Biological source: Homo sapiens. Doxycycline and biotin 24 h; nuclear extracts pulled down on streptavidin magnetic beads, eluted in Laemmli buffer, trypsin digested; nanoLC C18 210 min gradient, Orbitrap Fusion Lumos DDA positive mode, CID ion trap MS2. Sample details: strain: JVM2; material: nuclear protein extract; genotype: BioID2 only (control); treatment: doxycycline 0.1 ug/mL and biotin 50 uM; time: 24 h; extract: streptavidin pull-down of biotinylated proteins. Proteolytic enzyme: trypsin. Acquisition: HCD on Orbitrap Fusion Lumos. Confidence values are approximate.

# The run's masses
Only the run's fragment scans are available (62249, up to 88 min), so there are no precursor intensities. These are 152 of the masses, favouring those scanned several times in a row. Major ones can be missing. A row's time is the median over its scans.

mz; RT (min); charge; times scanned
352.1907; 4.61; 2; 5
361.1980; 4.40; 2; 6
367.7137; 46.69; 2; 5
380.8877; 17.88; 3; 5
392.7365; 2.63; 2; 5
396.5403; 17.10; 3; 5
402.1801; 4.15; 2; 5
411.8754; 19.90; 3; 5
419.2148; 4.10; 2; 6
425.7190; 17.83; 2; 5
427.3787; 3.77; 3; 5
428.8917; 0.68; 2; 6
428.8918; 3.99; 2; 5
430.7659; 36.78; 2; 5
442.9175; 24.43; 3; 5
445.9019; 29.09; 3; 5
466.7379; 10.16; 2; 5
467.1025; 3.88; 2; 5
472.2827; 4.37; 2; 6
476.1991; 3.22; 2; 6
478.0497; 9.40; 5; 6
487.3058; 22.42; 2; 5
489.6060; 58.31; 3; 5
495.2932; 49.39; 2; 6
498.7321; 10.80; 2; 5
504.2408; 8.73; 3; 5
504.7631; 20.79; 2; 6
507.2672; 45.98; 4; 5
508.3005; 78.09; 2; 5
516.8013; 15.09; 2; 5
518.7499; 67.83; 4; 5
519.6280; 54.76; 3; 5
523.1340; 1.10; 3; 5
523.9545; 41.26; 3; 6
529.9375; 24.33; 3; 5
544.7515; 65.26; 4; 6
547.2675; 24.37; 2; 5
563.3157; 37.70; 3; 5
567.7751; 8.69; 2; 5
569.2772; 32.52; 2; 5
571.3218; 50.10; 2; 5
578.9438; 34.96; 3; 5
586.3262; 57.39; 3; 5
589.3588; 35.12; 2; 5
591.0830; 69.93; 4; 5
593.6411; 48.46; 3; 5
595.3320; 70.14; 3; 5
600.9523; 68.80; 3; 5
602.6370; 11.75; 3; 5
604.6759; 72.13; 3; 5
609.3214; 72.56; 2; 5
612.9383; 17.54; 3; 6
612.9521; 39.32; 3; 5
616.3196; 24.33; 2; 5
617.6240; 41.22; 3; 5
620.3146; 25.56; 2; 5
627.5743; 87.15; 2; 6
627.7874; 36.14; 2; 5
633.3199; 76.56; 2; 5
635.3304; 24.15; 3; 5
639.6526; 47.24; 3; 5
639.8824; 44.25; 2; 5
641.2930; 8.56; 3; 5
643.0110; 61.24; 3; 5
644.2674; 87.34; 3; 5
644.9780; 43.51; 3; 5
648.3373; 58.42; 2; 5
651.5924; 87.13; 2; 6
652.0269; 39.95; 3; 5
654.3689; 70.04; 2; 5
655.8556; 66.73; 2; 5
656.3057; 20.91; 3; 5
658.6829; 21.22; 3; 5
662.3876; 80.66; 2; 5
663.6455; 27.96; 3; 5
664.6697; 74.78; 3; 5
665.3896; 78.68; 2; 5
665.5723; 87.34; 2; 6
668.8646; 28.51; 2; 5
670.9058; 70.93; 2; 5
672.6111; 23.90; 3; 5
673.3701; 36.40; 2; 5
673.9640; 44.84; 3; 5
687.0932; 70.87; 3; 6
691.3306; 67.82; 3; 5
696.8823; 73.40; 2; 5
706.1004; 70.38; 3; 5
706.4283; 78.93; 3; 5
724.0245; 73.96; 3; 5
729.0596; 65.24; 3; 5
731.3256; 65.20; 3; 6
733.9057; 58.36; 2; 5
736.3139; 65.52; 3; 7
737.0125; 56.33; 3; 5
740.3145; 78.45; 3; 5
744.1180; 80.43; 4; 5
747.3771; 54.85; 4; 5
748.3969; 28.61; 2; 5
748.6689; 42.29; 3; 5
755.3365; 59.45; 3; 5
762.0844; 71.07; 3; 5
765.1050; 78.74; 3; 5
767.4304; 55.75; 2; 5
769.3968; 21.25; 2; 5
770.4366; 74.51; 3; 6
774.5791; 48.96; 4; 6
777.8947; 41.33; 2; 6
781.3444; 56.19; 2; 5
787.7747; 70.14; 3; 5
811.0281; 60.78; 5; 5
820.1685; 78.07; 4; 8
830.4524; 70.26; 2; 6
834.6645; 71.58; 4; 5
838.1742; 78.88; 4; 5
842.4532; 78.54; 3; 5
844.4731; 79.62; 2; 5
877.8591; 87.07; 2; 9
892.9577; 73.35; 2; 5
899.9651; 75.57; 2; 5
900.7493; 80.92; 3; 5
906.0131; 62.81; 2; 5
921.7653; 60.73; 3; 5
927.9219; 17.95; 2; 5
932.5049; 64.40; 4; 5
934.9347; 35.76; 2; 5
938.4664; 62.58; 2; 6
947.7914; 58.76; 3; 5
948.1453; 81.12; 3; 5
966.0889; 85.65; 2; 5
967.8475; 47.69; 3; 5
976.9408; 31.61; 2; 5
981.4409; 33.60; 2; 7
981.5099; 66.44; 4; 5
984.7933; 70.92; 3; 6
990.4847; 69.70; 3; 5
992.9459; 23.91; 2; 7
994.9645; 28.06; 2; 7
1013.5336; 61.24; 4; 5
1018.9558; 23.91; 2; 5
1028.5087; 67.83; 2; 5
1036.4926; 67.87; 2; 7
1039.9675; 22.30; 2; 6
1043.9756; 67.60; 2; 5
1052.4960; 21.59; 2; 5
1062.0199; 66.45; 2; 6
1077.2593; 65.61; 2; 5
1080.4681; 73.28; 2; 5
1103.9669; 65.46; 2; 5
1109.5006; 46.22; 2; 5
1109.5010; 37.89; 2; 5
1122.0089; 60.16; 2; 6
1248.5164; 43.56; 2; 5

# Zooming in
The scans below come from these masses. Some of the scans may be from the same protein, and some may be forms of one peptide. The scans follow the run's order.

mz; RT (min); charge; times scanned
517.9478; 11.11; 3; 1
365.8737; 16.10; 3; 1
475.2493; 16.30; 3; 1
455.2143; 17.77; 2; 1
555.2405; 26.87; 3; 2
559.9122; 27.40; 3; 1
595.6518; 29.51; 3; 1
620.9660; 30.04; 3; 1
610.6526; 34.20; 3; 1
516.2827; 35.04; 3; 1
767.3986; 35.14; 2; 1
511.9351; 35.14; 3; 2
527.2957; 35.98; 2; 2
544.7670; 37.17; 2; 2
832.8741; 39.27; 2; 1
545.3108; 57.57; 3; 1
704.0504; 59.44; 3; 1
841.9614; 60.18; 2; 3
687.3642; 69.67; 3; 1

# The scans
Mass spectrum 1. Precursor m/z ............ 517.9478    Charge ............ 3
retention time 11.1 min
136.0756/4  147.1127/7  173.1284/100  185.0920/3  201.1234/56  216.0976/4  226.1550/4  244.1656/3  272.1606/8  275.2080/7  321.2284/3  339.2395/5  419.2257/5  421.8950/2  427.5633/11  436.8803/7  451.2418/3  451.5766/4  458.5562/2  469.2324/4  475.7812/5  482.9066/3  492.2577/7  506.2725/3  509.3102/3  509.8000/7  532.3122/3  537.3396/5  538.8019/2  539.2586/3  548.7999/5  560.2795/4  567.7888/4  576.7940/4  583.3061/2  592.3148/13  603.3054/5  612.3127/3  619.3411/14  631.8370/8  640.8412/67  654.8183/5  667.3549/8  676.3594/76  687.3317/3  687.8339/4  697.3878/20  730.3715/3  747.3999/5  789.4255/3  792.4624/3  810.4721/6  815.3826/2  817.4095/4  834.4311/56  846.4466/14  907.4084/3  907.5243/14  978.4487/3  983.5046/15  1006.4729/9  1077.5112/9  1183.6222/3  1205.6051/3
Putative peptide: SLAPSIHGHDYVKK [high, 99%]
Source protein: DNA replication licensing factor MCM3 (MCM3, P25205)
Peak annotations:
mz,ion
136.0756,imm(Y)
147.1127,y1
173.1284,a2
185.0920,int. PS
201.1234,b2
244.1656,a3
272.1606,b3
275.2080,y2
427.5633,y11+++
451.2418,y12+++
451.5766,y12+++ iso1
492.2577,y8++
537.3396,y4
548.7999,y9++
583.3061,y10-H2O++
592.3148,y10++
631.8370,y11-H2O++
640.8412,y11++
667.3549,y12-H2O++
676.3594,y12++
789.4255,y6
846.4466,y7
983.5046,y8
1183.6222,y10
Likely co-fragmented peptide: KPIPLENPK/2 at m/z 518.31, with b2 226.1550, b3 339.2395, y6 697.3878, b7 792.4624, y7 810.4721, y8 907.5243

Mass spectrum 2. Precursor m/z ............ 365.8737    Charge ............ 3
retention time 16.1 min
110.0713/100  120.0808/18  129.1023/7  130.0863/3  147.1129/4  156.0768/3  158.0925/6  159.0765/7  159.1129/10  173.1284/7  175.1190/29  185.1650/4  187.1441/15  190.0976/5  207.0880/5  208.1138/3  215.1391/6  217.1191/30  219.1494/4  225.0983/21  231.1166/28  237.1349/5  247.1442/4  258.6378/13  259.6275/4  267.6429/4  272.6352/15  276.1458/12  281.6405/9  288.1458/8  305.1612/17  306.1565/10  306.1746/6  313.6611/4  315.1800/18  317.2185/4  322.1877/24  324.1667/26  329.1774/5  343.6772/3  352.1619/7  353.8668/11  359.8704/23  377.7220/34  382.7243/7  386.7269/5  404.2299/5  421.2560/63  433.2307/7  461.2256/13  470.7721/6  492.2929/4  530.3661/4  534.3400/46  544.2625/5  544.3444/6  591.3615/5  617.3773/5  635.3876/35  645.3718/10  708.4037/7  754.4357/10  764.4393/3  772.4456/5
Putative peptide: HSVHTLVFR [high, 99%]
Source protein: Pleiotropic regulator 1 (PLRG1, O43660)
Peak annotations:
mz,ion
110.0713,imm(H)
120.0808,imm(F)
158.0925,y1-NH3
175.1190,y1
187.1441,int. TL-CO
207.0880,b2-H2O
215.1391,int. TL
219.1494,int. VF-CO
225.0983,b2
231.1166,b4++
237.1349,int. VH
247.1442,int. VF
272.6352,b5-H2O++
281.6405,b5++
305.1612,y2-NH3
306.1565,b3-H2O
322.1877,y2
324.1667,b3
329.1774,b6-H2O++
359.8704,prec-H2O+++
377.7220,y6-H2O++
386.7269,y6++
404.2299,y3-NH3
421.2560,y3
433.2307,a4
461.2256,b4
470.7721,y8-H2O++
534.3400,y4
544.2625,b5-H2O
617.3773,y5-H2O
635.3876,y5
754.4357,y6-H2O
772.4456,y6

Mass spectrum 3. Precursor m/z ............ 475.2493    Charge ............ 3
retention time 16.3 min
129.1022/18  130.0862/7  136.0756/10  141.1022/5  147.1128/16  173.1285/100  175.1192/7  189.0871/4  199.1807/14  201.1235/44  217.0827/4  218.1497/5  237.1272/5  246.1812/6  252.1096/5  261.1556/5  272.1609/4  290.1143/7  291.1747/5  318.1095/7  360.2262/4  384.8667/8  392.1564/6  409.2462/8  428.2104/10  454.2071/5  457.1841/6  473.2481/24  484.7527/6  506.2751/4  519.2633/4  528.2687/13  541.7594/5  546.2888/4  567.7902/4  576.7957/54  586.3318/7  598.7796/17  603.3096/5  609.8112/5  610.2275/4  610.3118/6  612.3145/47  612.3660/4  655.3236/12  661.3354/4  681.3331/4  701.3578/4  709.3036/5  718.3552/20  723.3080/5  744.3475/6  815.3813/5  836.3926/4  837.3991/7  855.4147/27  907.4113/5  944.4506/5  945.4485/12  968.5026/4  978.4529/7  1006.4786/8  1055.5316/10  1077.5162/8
Compared with scan 1, the neutral mass is about 128.10 Da lighter. The peaks in common include scan 1's b2, b3 and y1. Shifted by that mass, divided by the ion's charge: scan 1's y4 to 409.2462 (y3 here), y6 to 661.3354 (y5 here), y7 to 718.3552 (y6 here), y8 to 855.4147 (y7 here), y8++ to 428.2104 (y7++ here).
Putative peptide: SLAPSIHGHDYVK [high, 99%]
Source protein: DNA replication licensing factor MCM3 (MCM3, P25205)
Peak annotations:
mz,ion
129.1022,y1-H2O
130.0862,y1-NH3
136.0756,imm(Y)
147.1128,y1
173.1285,a2
201.1235,b2
246.1812,y2
272.1609,b3
384.8667,y10+++
409.2462,y3
428.2104,y7++
484.7527,y8++
519.2633,y9-H2O++
528.2687,y9++
567.7902,y10-H2O++
576.7957,y10++
603.3096,y11-H2O++
612.3145,y11++
661.3354,y5
718.3552,y6
837.3991,y7-H2O
855.4147,y7
968.5026,y8
1055.5316,y9
Likely co-fragmented peptide: LLGGHNEDLPSNR/3 at m/z 474.58, with y1 175.1192, y4 473.2481, y5 586.3318, y6 701.3578, b8 836.3926, y8 944.4506

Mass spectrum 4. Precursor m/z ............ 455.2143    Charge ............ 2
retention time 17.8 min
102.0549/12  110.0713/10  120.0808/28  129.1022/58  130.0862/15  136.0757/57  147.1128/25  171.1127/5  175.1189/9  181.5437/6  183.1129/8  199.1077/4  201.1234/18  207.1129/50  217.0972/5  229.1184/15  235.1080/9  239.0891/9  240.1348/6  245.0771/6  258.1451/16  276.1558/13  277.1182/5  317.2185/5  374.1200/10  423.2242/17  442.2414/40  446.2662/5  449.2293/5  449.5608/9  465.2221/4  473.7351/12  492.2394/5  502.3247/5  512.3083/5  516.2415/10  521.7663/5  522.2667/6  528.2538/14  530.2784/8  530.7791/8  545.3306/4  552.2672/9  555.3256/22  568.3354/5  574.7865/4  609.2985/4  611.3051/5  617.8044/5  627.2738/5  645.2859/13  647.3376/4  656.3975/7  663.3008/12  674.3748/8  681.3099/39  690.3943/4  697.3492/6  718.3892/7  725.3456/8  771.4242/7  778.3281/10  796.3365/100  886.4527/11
Putative peptide: LDEEFEK [high, 99%]
Source protein: HMG box transcription factor BBX (BBX, Q8WY36)
Peak annotations:
mz,ion
102.0549,imm(E)
120.0808,imm(F)
129.1022,y1-H2O
130.0862,y1-NH3
147.1128,y1
201.1234,a2
229.1184,b2
258.1451,y2-H2O
276.1558,y2
374.1200,int. DEE
423.2242,y3
552.2672,y4
663.3008,y5-H2O
681.3099,y5
778.3281,y6-H2O
796.3365,y6

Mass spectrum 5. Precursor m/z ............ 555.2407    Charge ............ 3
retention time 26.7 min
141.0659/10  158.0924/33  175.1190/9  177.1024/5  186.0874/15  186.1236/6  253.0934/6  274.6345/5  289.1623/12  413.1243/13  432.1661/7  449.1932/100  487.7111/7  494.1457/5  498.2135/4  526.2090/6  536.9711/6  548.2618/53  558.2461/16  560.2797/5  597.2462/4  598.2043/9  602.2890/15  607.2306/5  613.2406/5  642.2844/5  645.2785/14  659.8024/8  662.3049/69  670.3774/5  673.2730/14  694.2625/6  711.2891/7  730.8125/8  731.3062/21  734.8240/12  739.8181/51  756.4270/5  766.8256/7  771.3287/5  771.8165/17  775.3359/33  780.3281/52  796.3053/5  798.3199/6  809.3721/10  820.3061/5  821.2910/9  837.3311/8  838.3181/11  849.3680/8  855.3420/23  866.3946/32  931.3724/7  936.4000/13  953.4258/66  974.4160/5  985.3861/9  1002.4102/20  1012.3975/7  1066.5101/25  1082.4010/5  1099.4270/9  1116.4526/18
Putative peptide: NAC(+57.02)DHLSGFNVC(+57.02)NR [high, 99%]
Source protein: Splicing factor 3B subunit 6 (SF3B6, Q9Y3B4)
Peak annotations:
mz,ion
158.0924,a2
175.1190,y1
186.0874,b2
253.0934,int. DH
274.6345,y4++
289.1623,y2
413.1243,int. C(+57.02)DH
432.1661,y3-NH3
449.1932,y3
526.2090,int. C(+57.02)DHL
548.2618,y4
598.2043,b5
602.2890,y10++
645.2785,y5-NH3
659.8024,y11++
662.3049,y5
694.2625,b6-NH3
711.2891,b6
730.8125,y12-H2O++
731.3062,y12-NH3++
739.8181,y12++
766.8256,y13-NH3++
775.3359,y13++
798.3199,b7
809.3721,y6
837.3311,b8-H2O
838.3181,b8-NH3
849.3680,y7-NH3
855.3420,b8
866.3946,y7
936.4000,y8-NH3
953.4258,y8
974.4160,a9
985.3861,b9-NH3
1002.4102,b9
1066.5101,y9
1099.4270,b10-NH3
1116.4526,b10

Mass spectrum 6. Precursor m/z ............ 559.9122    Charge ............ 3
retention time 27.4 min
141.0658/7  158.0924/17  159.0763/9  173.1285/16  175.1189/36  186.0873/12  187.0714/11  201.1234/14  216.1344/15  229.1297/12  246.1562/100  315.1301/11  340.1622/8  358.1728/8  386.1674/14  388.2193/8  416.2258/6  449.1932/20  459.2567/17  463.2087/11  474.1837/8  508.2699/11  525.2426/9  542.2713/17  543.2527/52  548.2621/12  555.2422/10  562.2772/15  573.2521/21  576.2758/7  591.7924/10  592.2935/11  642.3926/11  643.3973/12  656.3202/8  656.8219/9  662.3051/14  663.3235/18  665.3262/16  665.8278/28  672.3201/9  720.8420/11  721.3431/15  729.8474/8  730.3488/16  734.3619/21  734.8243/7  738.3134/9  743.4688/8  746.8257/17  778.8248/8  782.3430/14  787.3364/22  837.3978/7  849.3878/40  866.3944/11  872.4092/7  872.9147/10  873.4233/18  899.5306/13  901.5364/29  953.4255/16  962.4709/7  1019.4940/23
Putative peptide: not identified

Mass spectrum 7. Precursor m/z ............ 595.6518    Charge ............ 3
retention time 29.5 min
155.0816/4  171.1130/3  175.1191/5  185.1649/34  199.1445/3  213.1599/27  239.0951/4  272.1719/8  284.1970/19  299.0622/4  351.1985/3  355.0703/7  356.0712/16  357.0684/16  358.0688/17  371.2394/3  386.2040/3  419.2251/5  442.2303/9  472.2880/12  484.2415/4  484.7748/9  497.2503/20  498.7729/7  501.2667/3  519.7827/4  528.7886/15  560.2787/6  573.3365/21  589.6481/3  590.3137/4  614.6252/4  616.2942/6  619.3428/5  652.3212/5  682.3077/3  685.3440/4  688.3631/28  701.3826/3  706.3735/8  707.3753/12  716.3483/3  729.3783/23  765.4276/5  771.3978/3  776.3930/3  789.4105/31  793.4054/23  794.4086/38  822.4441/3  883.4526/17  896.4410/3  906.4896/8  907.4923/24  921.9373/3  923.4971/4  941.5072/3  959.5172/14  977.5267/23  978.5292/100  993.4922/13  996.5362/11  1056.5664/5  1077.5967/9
Putative peptide: K(+58.01)GEKDIPGLTDTTVPR [low, 45%]; or KGEK(+58.01)DIPGLTDTTVPR [very low, 30%]; or other [very low, 25%]
Source protein: Small ribosomal subunit protein eS6 (RPS6, P62753), if the peptide is right
Peak annotations for the leading candidate:
mz,ion
155.0816,int. PG
171.1130,int. GL
175.1191,y1
272.1719,y2
371.2394,y3
386.2040,y7-H2O++
442.2303,b8++
472.2880,y4
484.2415,b4-NH3
498.7729,b9++
501.2667,b4
519.7827,y10-H2O++
528.7886,y10++
573.3365,y5
589.6481,prec-H2O+++
616.2942,b5
688.3631,y6
701.3826,a6
729.3783,b6
789.4105,y7
883.4526,b8
941.5072,y9-H2O
959.5172,y9
978.5292,b9-H2O
996.5362,b9
1056.5664,y10

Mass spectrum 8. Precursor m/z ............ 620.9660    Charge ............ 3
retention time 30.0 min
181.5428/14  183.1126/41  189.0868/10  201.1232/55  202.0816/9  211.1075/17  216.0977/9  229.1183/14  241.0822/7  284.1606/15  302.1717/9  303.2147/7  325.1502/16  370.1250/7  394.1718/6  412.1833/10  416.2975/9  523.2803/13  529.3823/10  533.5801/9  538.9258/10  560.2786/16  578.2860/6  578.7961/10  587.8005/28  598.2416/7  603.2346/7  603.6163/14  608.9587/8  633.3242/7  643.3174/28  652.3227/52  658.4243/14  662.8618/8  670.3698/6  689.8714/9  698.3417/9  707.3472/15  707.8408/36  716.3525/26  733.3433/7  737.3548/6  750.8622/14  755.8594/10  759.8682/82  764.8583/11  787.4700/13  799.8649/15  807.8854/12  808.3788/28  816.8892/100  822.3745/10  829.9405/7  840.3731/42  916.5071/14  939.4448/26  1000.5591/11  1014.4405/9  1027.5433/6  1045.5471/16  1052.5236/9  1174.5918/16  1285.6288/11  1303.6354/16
Putative peptide: EVNSQEEEEEELLRK [high, 99%]
Source protein: BRCA1-A complex subunit RAP80 (UIMC1, Q96RL1)
Peak annotations:
mz,ion
201.1232,a2
202.0816,int. NS
211.1075,b2-H2O
216.0977,int. SQ
229.1183,b2
303.2147,y2
325.1502,b3-H2O
412.1833,b4-H2O
416.2975,y3
523.2803,y8++
529.3823,y4
578.7961,y9-H2O++
587.8005,y9++
643.3174,y10-H2O++
652.3227,y10++
658.4243,y5
707.3472,y11-H2O++
707.8408,y11-NH3++
716.3525,y11++
750.8622,y12-H2O++
759.8682,y12++
787.4700,y6
807.8854,y13-H2O++
808.3788,y13-NH3++
816.8892,y13++
916.5071,y7
1027.5433,y8-H2O
1045.5471,y8
1174.5918,y9
1285.6288,y10-H2O
1303.6354,y10

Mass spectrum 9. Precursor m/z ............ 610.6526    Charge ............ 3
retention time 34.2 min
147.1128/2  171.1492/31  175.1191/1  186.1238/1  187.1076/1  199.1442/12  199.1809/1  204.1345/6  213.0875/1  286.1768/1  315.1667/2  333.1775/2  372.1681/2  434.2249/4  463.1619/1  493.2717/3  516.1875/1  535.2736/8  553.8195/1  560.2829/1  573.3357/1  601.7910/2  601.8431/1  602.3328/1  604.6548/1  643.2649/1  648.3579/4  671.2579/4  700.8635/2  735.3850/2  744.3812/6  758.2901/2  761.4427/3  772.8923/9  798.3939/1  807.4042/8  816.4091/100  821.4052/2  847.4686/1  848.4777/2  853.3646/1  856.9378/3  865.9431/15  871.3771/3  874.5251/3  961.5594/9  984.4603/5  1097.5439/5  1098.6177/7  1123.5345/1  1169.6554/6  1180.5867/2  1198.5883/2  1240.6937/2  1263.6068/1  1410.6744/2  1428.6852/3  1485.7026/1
Putative peptide: VVSGSC(+57.02)AAHSLLITTEGK [high, 99%]
Source protein: Protein RCC2 (RCC2, Q9P258)
Peak annotations:
mz,ion
147.1128,y1
171.1492,a2
186.1238,y2-H2O
187.1076,y2-NH3
199.1442,b2
204.1345,y2
286.1768,b3
315.1667,y3-H2O
333.1775,y3
434.2249,y4
535.2736,y5
604.6548,prec-H2O+++
648.3579,y6
700.8635,y13++
744.3812,y14++
761.4427,y7
772.8923,y15++
807.4042,y16-H2O++
816.4091,y16++
856.9378,y17-H2O++
865.9431,y17++
874.5251,y8
961.5594,y9
1098.6177,y10
1169.6554,y11
1240.6937,y12

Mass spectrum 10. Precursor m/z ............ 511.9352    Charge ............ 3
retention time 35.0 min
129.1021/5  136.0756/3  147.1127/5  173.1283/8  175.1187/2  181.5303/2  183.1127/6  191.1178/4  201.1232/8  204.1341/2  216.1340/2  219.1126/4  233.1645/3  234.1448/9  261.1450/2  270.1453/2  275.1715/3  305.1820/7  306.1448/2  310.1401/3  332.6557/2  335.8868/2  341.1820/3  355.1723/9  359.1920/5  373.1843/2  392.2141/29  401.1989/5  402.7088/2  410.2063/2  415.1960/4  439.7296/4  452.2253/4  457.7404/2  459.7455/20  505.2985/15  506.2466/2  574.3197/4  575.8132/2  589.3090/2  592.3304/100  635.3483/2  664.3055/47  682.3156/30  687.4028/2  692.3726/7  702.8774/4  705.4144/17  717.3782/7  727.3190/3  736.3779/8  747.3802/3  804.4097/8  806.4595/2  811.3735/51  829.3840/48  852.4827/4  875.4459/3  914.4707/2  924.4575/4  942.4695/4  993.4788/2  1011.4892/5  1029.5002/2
Putative peptide: ESRPPDFISISASK [high, 99%]
Source protein: HMG box transcription factor BBX (BBX, Q8WY36)
Peak annotations:
mz,ion
129.1021,y1-H2O
147.1127,y1
173.1283,int. IS-CO
183.1127,int. IS-H2O
201.1232,int. IS
216.1340,y2-H2O
234.1448,y2
305.1820,y3
310.1401,int. PPD
332.6557,b6-H2O++
355.1723,b3-H2O
359.1920,int. SISA
373.1843,b3
392.2141,y4
415.1960,b7++
452.2253,b4-H2O
505.2985,y5
506.2466,b9-H2O++
574.3197,y6-H2O
592.3304,y6
664.3055,b6-H2O
682.3156,b6
687.4028,y7-H2O
702.8774,y13++
705.4144,y7
811.3735,b7-H2O
829.3840,b7
852.4827,y8
914.4707,a8
924.4575,b8-H2O
942.4695,b8
1011.4892,b9-H2O
1029.5002,b9
Likely co-fragmented peptide: AHLGSC(+57.02)TLGNFVAGK/3 at m/z 511.26, with y2 204.1341, y3 275.1715, y6 635.3483, y7 692.3726, b7 727.3190

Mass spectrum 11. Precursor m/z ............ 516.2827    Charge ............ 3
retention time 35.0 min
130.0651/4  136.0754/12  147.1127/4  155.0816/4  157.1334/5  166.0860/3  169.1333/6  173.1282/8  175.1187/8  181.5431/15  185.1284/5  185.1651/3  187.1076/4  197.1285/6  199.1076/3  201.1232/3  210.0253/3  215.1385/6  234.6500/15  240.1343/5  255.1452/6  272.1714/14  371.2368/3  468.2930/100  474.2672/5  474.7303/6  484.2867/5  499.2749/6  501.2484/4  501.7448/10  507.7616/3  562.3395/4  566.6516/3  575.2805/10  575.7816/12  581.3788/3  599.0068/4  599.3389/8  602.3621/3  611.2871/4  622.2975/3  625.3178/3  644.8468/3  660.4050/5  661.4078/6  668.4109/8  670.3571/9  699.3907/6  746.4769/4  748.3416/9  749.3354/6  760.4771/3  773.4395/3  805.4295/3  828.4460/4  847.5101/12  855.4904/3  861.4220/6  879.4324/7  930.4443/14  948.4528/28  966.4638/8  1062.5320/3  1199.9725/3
Putative peptide: ELQNHSGLSIPVPR [high, 99%]
Source protein: Chromodomain-helicase-DNA-binding protein 8 (CHD8, Q9HCK8)
Peak annotations:
mz,ion
169.1333,int. PV-CO
173.1282,int. LS-CO
175.1187,y1
197.1285,int. PV
201.1232,int. LS
215.1385,a2
234.6500,y4++
255.1452,y2-NH3
272.1714,y2
371.2368,y3
468.2930,y4
474.7303,b9-H2O++
581.3788,y5
622.2975,b5
668.4109,y6
748.3416,b7-H2O
861.4220,b8-H2O
879.4324,b8
948.4528,b9-H2O
966.4638,b9

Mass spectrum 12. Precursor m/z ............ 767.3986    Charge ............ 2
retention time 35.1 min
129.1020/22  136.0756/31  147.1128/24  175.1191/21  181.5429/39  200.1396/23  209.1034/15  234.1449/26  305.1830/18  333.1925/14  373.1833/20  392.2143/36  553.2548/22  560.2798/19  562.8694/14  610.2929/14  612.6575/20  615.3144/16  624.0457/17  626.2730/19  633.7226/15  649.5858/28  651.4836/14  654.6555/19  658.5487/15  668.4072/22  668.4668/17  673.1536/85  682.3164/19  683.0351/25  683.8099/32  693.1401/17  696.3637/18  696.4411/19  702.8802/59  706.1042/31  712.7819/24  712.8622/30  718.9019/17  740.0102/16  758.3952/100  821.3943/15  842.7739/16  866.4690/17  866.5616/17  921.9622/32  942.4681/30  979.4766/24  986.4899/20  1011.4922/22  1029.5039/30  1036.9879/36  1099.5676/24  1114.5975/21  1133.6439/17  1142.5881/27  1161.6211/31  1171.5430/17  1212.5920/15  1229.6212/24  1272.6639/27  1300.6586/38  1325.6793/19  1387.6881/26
The same neutral mass as scan 10, at another charge and at about the same time. Shared peaks include scan 10's b6, b8, b9, y1, y2, y3, y4 and y13++.
Putative peptide: ESRPPDFISISASK [high, 99%]
Source protein: HMG box transcription factor BBX (BBX, Q8WY36)
Peak annotations:
mz,ion
129.1020,y1-H2O
147.1128,y1
234.1449,y2
305.1830,y3
373.1833,b3
392.2143,y4
615.3144,b11++
682.3164,b6
702.8802,y13++
758.3952,prec-H2O++
942.4681,b8
1011.4922,b9-H2O
1029.5039,b9
1114.5975,a10
1142.5881,b10
1161.6211,y11
1212.5920,b11-NH3
1229.6212,b11
1272.6639,a12
1300.6586,b12
1387.6881,b13

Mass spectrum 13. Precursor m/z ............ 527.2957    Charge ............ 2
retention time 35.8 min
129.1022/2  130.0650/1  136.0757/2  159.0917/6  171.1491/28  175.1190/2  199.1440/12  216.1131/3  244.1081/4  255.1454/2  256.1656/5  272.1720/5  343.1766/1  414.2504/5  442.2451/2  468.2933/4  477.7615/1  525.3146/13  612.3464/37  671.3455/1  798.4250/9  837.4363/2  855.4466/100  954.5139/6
Putative peptide: unassigned

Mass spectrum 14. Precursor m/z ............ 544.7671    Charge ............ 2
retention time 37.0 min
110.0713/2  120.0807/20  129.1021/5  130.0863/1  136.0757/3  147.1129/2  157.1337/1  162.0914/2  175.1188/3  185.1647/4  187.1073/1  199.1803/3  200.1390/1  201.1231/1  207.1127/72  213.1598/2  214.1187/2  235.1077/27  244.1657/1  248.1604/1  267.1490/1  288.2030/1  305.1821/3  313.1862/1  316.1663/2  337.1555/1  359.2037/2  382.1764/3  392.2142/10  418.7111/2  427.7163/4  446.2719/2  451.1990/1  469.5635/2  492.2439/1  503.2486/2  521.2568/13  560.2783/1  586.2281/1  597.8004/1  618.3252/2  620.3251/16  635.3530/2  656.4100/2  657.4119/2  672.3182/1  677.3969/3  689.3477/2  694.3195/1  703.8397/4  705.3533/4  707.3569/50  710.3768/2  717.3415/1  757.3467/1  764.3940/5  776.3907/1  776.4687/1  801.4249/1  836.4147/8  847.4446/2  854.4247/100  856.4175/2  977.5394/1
Putative peptide: SFFSVESGTK [high, 99%]
Source protein: Zinc finger protein 638 (ZNF638, Q14966)
Peak annotations:
mz,ion
120.0807,imm(F)
129.1021,y1-H2O
130.0863,y1-NH3
147.1129,y1
187.1073,int. SV
207.1127,a2
235.1077,b2
248.1604,y2
305.1821,y3
382.1764,b3
392.2142,y4
418.7111,y8-H2O++
427.7163,y8++
451.1990,b4-H2O
492.2439,y9-H2O++
503.2486,y5-H2O
521.2568,y5
620.3251,y6
689.3477,y7-H2O
707.3569,y7
836.4147,y8-H2O
854.4247,y8

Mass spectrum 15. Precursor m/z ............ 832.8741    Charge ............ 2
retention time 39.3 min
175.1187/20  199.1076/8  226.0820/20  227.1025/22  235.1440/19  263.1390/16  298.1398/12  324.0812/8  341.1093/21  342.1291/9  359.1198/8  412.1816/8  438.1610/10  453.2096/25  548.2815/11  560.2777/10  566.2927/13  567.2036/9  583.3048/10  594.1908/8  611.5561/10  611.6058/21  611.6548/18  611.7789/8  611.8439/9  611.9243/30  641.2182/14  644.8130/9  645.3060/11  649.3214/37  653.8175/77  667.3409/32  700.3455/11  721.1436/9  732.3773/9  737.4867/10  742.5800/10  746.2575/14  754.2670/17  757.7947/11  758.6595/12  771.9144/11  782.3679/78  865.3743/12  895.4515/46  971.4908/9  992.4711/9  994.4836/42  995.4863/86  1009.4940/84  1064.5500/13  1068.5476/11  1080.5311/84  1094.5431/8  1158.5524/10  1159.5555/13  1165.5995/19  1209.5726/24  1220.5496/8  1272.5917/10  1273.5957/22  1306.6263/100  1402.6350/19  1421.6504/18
Putative peptide: ENDPEANIDTIYDR [high, 99%]
Source protein: Zinc finger protein 638 (ZNF638, Q14966)
Peak annotations:
mz,ion
175.1187,y1
199.1076,int. PE-CO
226.0820,b2-H2O
227.1025,int. PE
298.1398,int. PEA
341.1093,b3-H2O
342.1291,int. DPE
359.1198,b3
412.1816,int. PEAN
438.1610,b4-H2O
453.2096,y3
548.2815,y4-H2O
566.2927,y4
567.2036,b5-H2O
644.8130,y11-H2O++
645.3060,y11-NH3++
653.8175,y11++
667.3409,y5
782.3679,y6
865.3743,b8-H2O
895.4515,y7
992.4711,y8-NH3
1009.4940,y8
1080.5311,y9
1209.5726,y10
1306.6263,y11
1421.6504,y12

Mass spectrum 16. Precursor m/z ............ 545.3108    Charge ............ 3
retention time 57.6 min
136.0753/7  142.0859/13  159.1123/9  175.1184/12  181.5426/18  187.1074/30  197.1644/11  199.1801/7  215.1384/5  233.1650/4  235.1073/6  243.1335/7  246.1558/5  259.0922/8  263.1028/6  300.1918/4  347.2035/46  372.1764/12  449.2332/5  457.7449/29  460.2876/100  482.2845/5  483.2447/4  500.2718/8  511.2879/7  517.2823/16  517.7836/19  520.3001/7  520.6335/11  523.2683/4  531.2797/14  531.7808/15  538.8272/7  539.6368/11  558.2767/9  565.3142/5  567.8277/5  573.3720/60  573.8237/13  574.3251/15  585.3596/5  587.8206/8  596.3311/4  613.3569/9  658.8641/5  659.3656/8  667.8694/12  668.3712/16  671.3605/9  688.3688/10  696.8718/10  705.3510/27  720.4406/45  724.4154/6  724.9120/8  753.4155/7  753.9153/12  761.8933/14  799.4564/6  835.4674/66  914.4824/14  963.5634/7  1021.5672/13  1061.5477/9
Putative peptide: K(+58.01)IEEIKDFLLTAR [medium, 70%]; or KIEEIK(+58.01)DFLLTAR [very low, 5%]; or other [very low, 25%]
Source protein: Large ribosomal subunit protein eL38 (RPL38, P63173), if the peptide is right
Peak annotations for the leading candidate:
mz,ion
142.0859,b2-NH3++
159.1123,a1
175.1184,y1
215.1384,int. LT
235.1073,int. DF-CO
243.1335,int. IE
246.1558,y2
259.0922,int. EE
263.1028,int. DF
300.1918,b2
347.2035,y3
372.1764,int. IEE
449.2332,b7-NH3++
457.7449,b7++
460.2876,y4
482.2845,y8++
500.2718,int. EEIK
531.2797,b8++
531.7808,b8++ iso1
538.8272,y9++
539.6368,prec-NH3+++
558.2767,b4
573.3720,y5
587.8206,b9++
658.8641,y11-H2O++
667.8694,y11++
668.3712,y11++ iso1
671.3605,b5
720.4406,y6
724.4154,y12++
724.9120,y12++ iso1
799.4564,b6
835.4674,y7
914.4824,b7
963.5634,y8
1061.5477,b8

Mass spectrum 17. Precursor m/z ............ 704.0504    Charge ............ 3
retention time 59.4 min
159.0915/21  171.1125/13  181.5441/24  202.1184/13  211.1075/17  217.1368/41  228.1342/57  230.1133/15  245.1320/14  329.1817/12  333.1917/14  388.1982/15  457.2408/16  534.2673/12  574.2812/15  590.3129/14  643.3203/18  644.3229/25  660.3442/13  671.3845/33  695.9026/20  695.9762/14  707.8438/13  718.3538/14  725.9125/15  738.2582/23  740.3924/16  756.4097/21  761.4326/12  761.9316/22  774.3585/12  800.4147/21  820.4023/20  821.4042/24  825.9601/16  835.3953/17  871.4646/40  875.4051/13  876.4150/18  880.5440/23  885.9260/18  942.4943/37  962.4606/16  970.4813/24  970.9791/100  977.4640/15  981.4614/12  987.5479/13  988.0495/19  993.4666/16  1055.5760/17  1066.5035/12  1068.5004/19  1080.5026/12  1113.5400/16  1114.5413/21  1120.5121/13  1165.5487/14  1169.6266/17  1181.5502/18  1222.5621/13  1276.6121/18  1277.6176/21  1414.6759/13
Putative peptide: MIAGQVLDINLAAEPK(+58.01)VNR [very low, 35%]; or other [medium, 65%]
Source protein: Heterogeneous nuclear ribonucleoproteins C1/C2 (HNRNPC, P07910), if the peptide is right
Peak annotations:
mz,ion
217.1368,a2
245.1320,b2
671.3845,y5
871.4646,y7
942.4943,y8
1055.5760,prec++
1169.6266,y10

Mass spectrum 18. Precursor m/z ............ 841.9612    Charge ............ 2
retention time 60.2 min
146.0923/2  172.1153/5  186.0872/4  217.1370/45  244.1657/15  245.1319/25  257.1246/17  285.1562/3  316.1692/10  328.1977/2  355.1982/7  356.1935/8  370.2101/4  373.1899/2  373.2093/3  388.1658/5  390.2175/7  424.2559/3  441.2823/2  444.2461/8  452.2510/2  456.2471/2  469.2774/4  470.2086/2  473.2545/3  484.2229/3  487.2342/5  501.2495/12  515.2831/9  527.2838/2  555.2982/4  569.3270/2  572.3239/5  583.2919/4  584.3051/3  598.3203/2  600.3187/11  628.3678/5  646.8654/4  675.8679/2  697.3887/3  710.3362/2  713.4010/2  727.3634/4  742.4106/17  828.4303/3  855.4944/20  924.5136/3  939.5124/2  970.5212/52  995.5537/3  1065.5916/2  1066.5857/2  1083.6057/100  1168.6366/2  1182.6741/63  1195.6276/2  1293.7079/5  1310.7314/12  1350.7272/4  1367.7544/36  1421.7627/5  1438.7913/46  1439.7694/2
Putative peptide: MIAGQVLDINLAAEPK [high, 99%]
Source protein: Heterogeneous nuclear ribonucleoproteins C1/C2 (HNRNPC, P07910)
Peak annotations:
mz,ion
186.0872,int. GQ
217.1370,a2
244.1657,y2
245.1319,b2
257.1246,int. AGQ
285.1562,int. GQV
316.1692,b3
355.1982,y3-H2O
356.1935,int. AGQV
370.2101,int. IAGQ
373.1899,b4
373.2093,y3
444.2461,y4
456.2471,int. QVLD
473.2545,a5
484.2229,b5-NH3
501.2495,b5
515.2831,y5
572.3239,a6
583.2919,b6-NH3
600.3187,b6
628.3678,y6
646.8654,y12-H2O++
675.8679,y13-NH3++
713.4010,b7
742.4106,y7
828.4303,b8
855.4944,y8
970.5212,y9
1065.5916,y10-H2O
1066.5857,y10-NH3
1083.6057,y10
1168.6366,b11
1182.6741,y11
1350.7272,y13-NH3
1367.7544,y13
1438.7913,y14
1439.7694,b14

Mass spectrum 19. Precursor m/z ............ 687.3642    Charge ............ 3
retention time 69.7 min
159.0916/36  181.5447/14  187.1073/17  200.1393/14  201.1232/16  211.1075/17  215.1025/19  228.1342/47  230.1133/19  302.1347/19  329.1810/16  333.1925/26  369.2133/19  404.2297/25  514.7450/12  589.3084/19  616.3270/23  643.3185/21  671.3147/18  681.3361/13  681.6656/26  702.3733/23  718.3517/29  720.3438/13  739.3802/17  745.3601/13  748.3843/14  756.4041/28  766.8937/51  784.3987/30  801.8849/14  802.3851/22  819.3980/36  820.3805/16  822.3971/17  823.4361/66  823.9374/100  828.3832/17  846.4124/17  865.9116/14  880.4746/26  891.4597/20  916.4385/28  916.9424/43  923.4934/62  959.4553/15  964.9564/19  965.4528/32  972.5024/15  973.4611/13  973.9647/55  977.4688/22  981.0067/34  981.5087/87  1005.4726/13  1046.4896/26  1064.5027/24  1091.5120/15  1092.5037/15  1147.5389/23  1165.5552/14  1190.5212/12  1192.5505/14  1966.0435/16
Putative peptide: VDSLLENLEK(+58.01)IEKEQSK [very low, 35%]; or other [medium, 65%]
Source protein: Heterogeneous nuclear ribonucleoproteins C1/C2 (HNRNPC, P07910) (or a close relative), if the peptide is right
Peak annotations:
mz,ion
187.1073,a2
215.1025,b2
302.1347,b3
702.3733,y11++
748.3843,y6
766.8937,y12++
823.4361,y13++
823.9374,y13++ iso1
923.4934,y15++
972.5024,y16-NH3++
981.0067,y16++

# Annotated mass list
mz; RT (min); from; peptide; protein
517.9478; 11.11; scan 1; SLAPSIHGHDYVKK; MCM3
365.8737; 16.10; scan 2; HSVHTLVFR; PLRG1
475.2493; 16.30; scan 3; SLAPSIHGHDYVK; MCM3
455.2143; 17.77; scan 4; LDEEFEK; BBX
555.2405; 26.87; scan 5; NAC(+57.02)DHLSGFNVC(+57.02)NR; SF3B6
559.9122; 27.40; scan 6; unknown; -
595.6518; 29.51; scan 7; K(+58.01)GEKDIPGLTDTTVPR (only a guess); RPS6, if the peptide is right
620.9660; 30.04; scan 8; EVNSQEEEEEELLRK; UIMC1
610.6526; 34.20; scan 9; VVSGSC(+57.02)AAHSLLITTEGK; RCC2
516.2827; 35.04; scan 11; ELQNHSGLSIPVPR; CHD8
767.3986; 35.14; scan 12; ESRPPDFISISASK; BBX
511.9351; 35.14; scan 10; ESRPPDFISISASK; BBX
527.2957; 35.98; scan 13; unknown; -
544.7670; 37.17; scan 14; SFFSVESGTK; ZNF638
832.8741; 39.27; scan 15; ENDPEANIDTIYDR; ZNF638
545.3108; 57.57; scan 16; K(+58.01)IEEIKDFLLTAR (uncertain); RPL38, if the peptide is right
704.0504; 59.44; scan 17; MIAGQVLDINLAAEPK(+58.01)VNR (only a guess); HNRNPC, if the peptide is right
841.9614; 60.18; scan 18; MIAGQVLDINLAAEPK; HNRNPC
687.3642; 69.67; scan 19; VDSLLENLEK(+58.01)IEKEQSK (only a guess); HNRNPC (or a close relative), if the peptide is right

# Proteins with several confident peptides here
- Scans 1 and 3: 2 peptides of DNA replication licensing factor MCM3 (MCM3, P25205). These scans cover residues 302-315 of its 808 residues.
- Scans 4, 10 and 12: 2 peptides of HMG box transcription factor BBX (BBX, Q8WY36). These scans cover residues 549-562 and 689-695 of its 941 residues.
- Scans 14 and 15: 2 peptides of Zinc finger protein 638 (ZNF638, Q14966). These scans cover residues 283-292 and 996-1009 of its 1978 residues.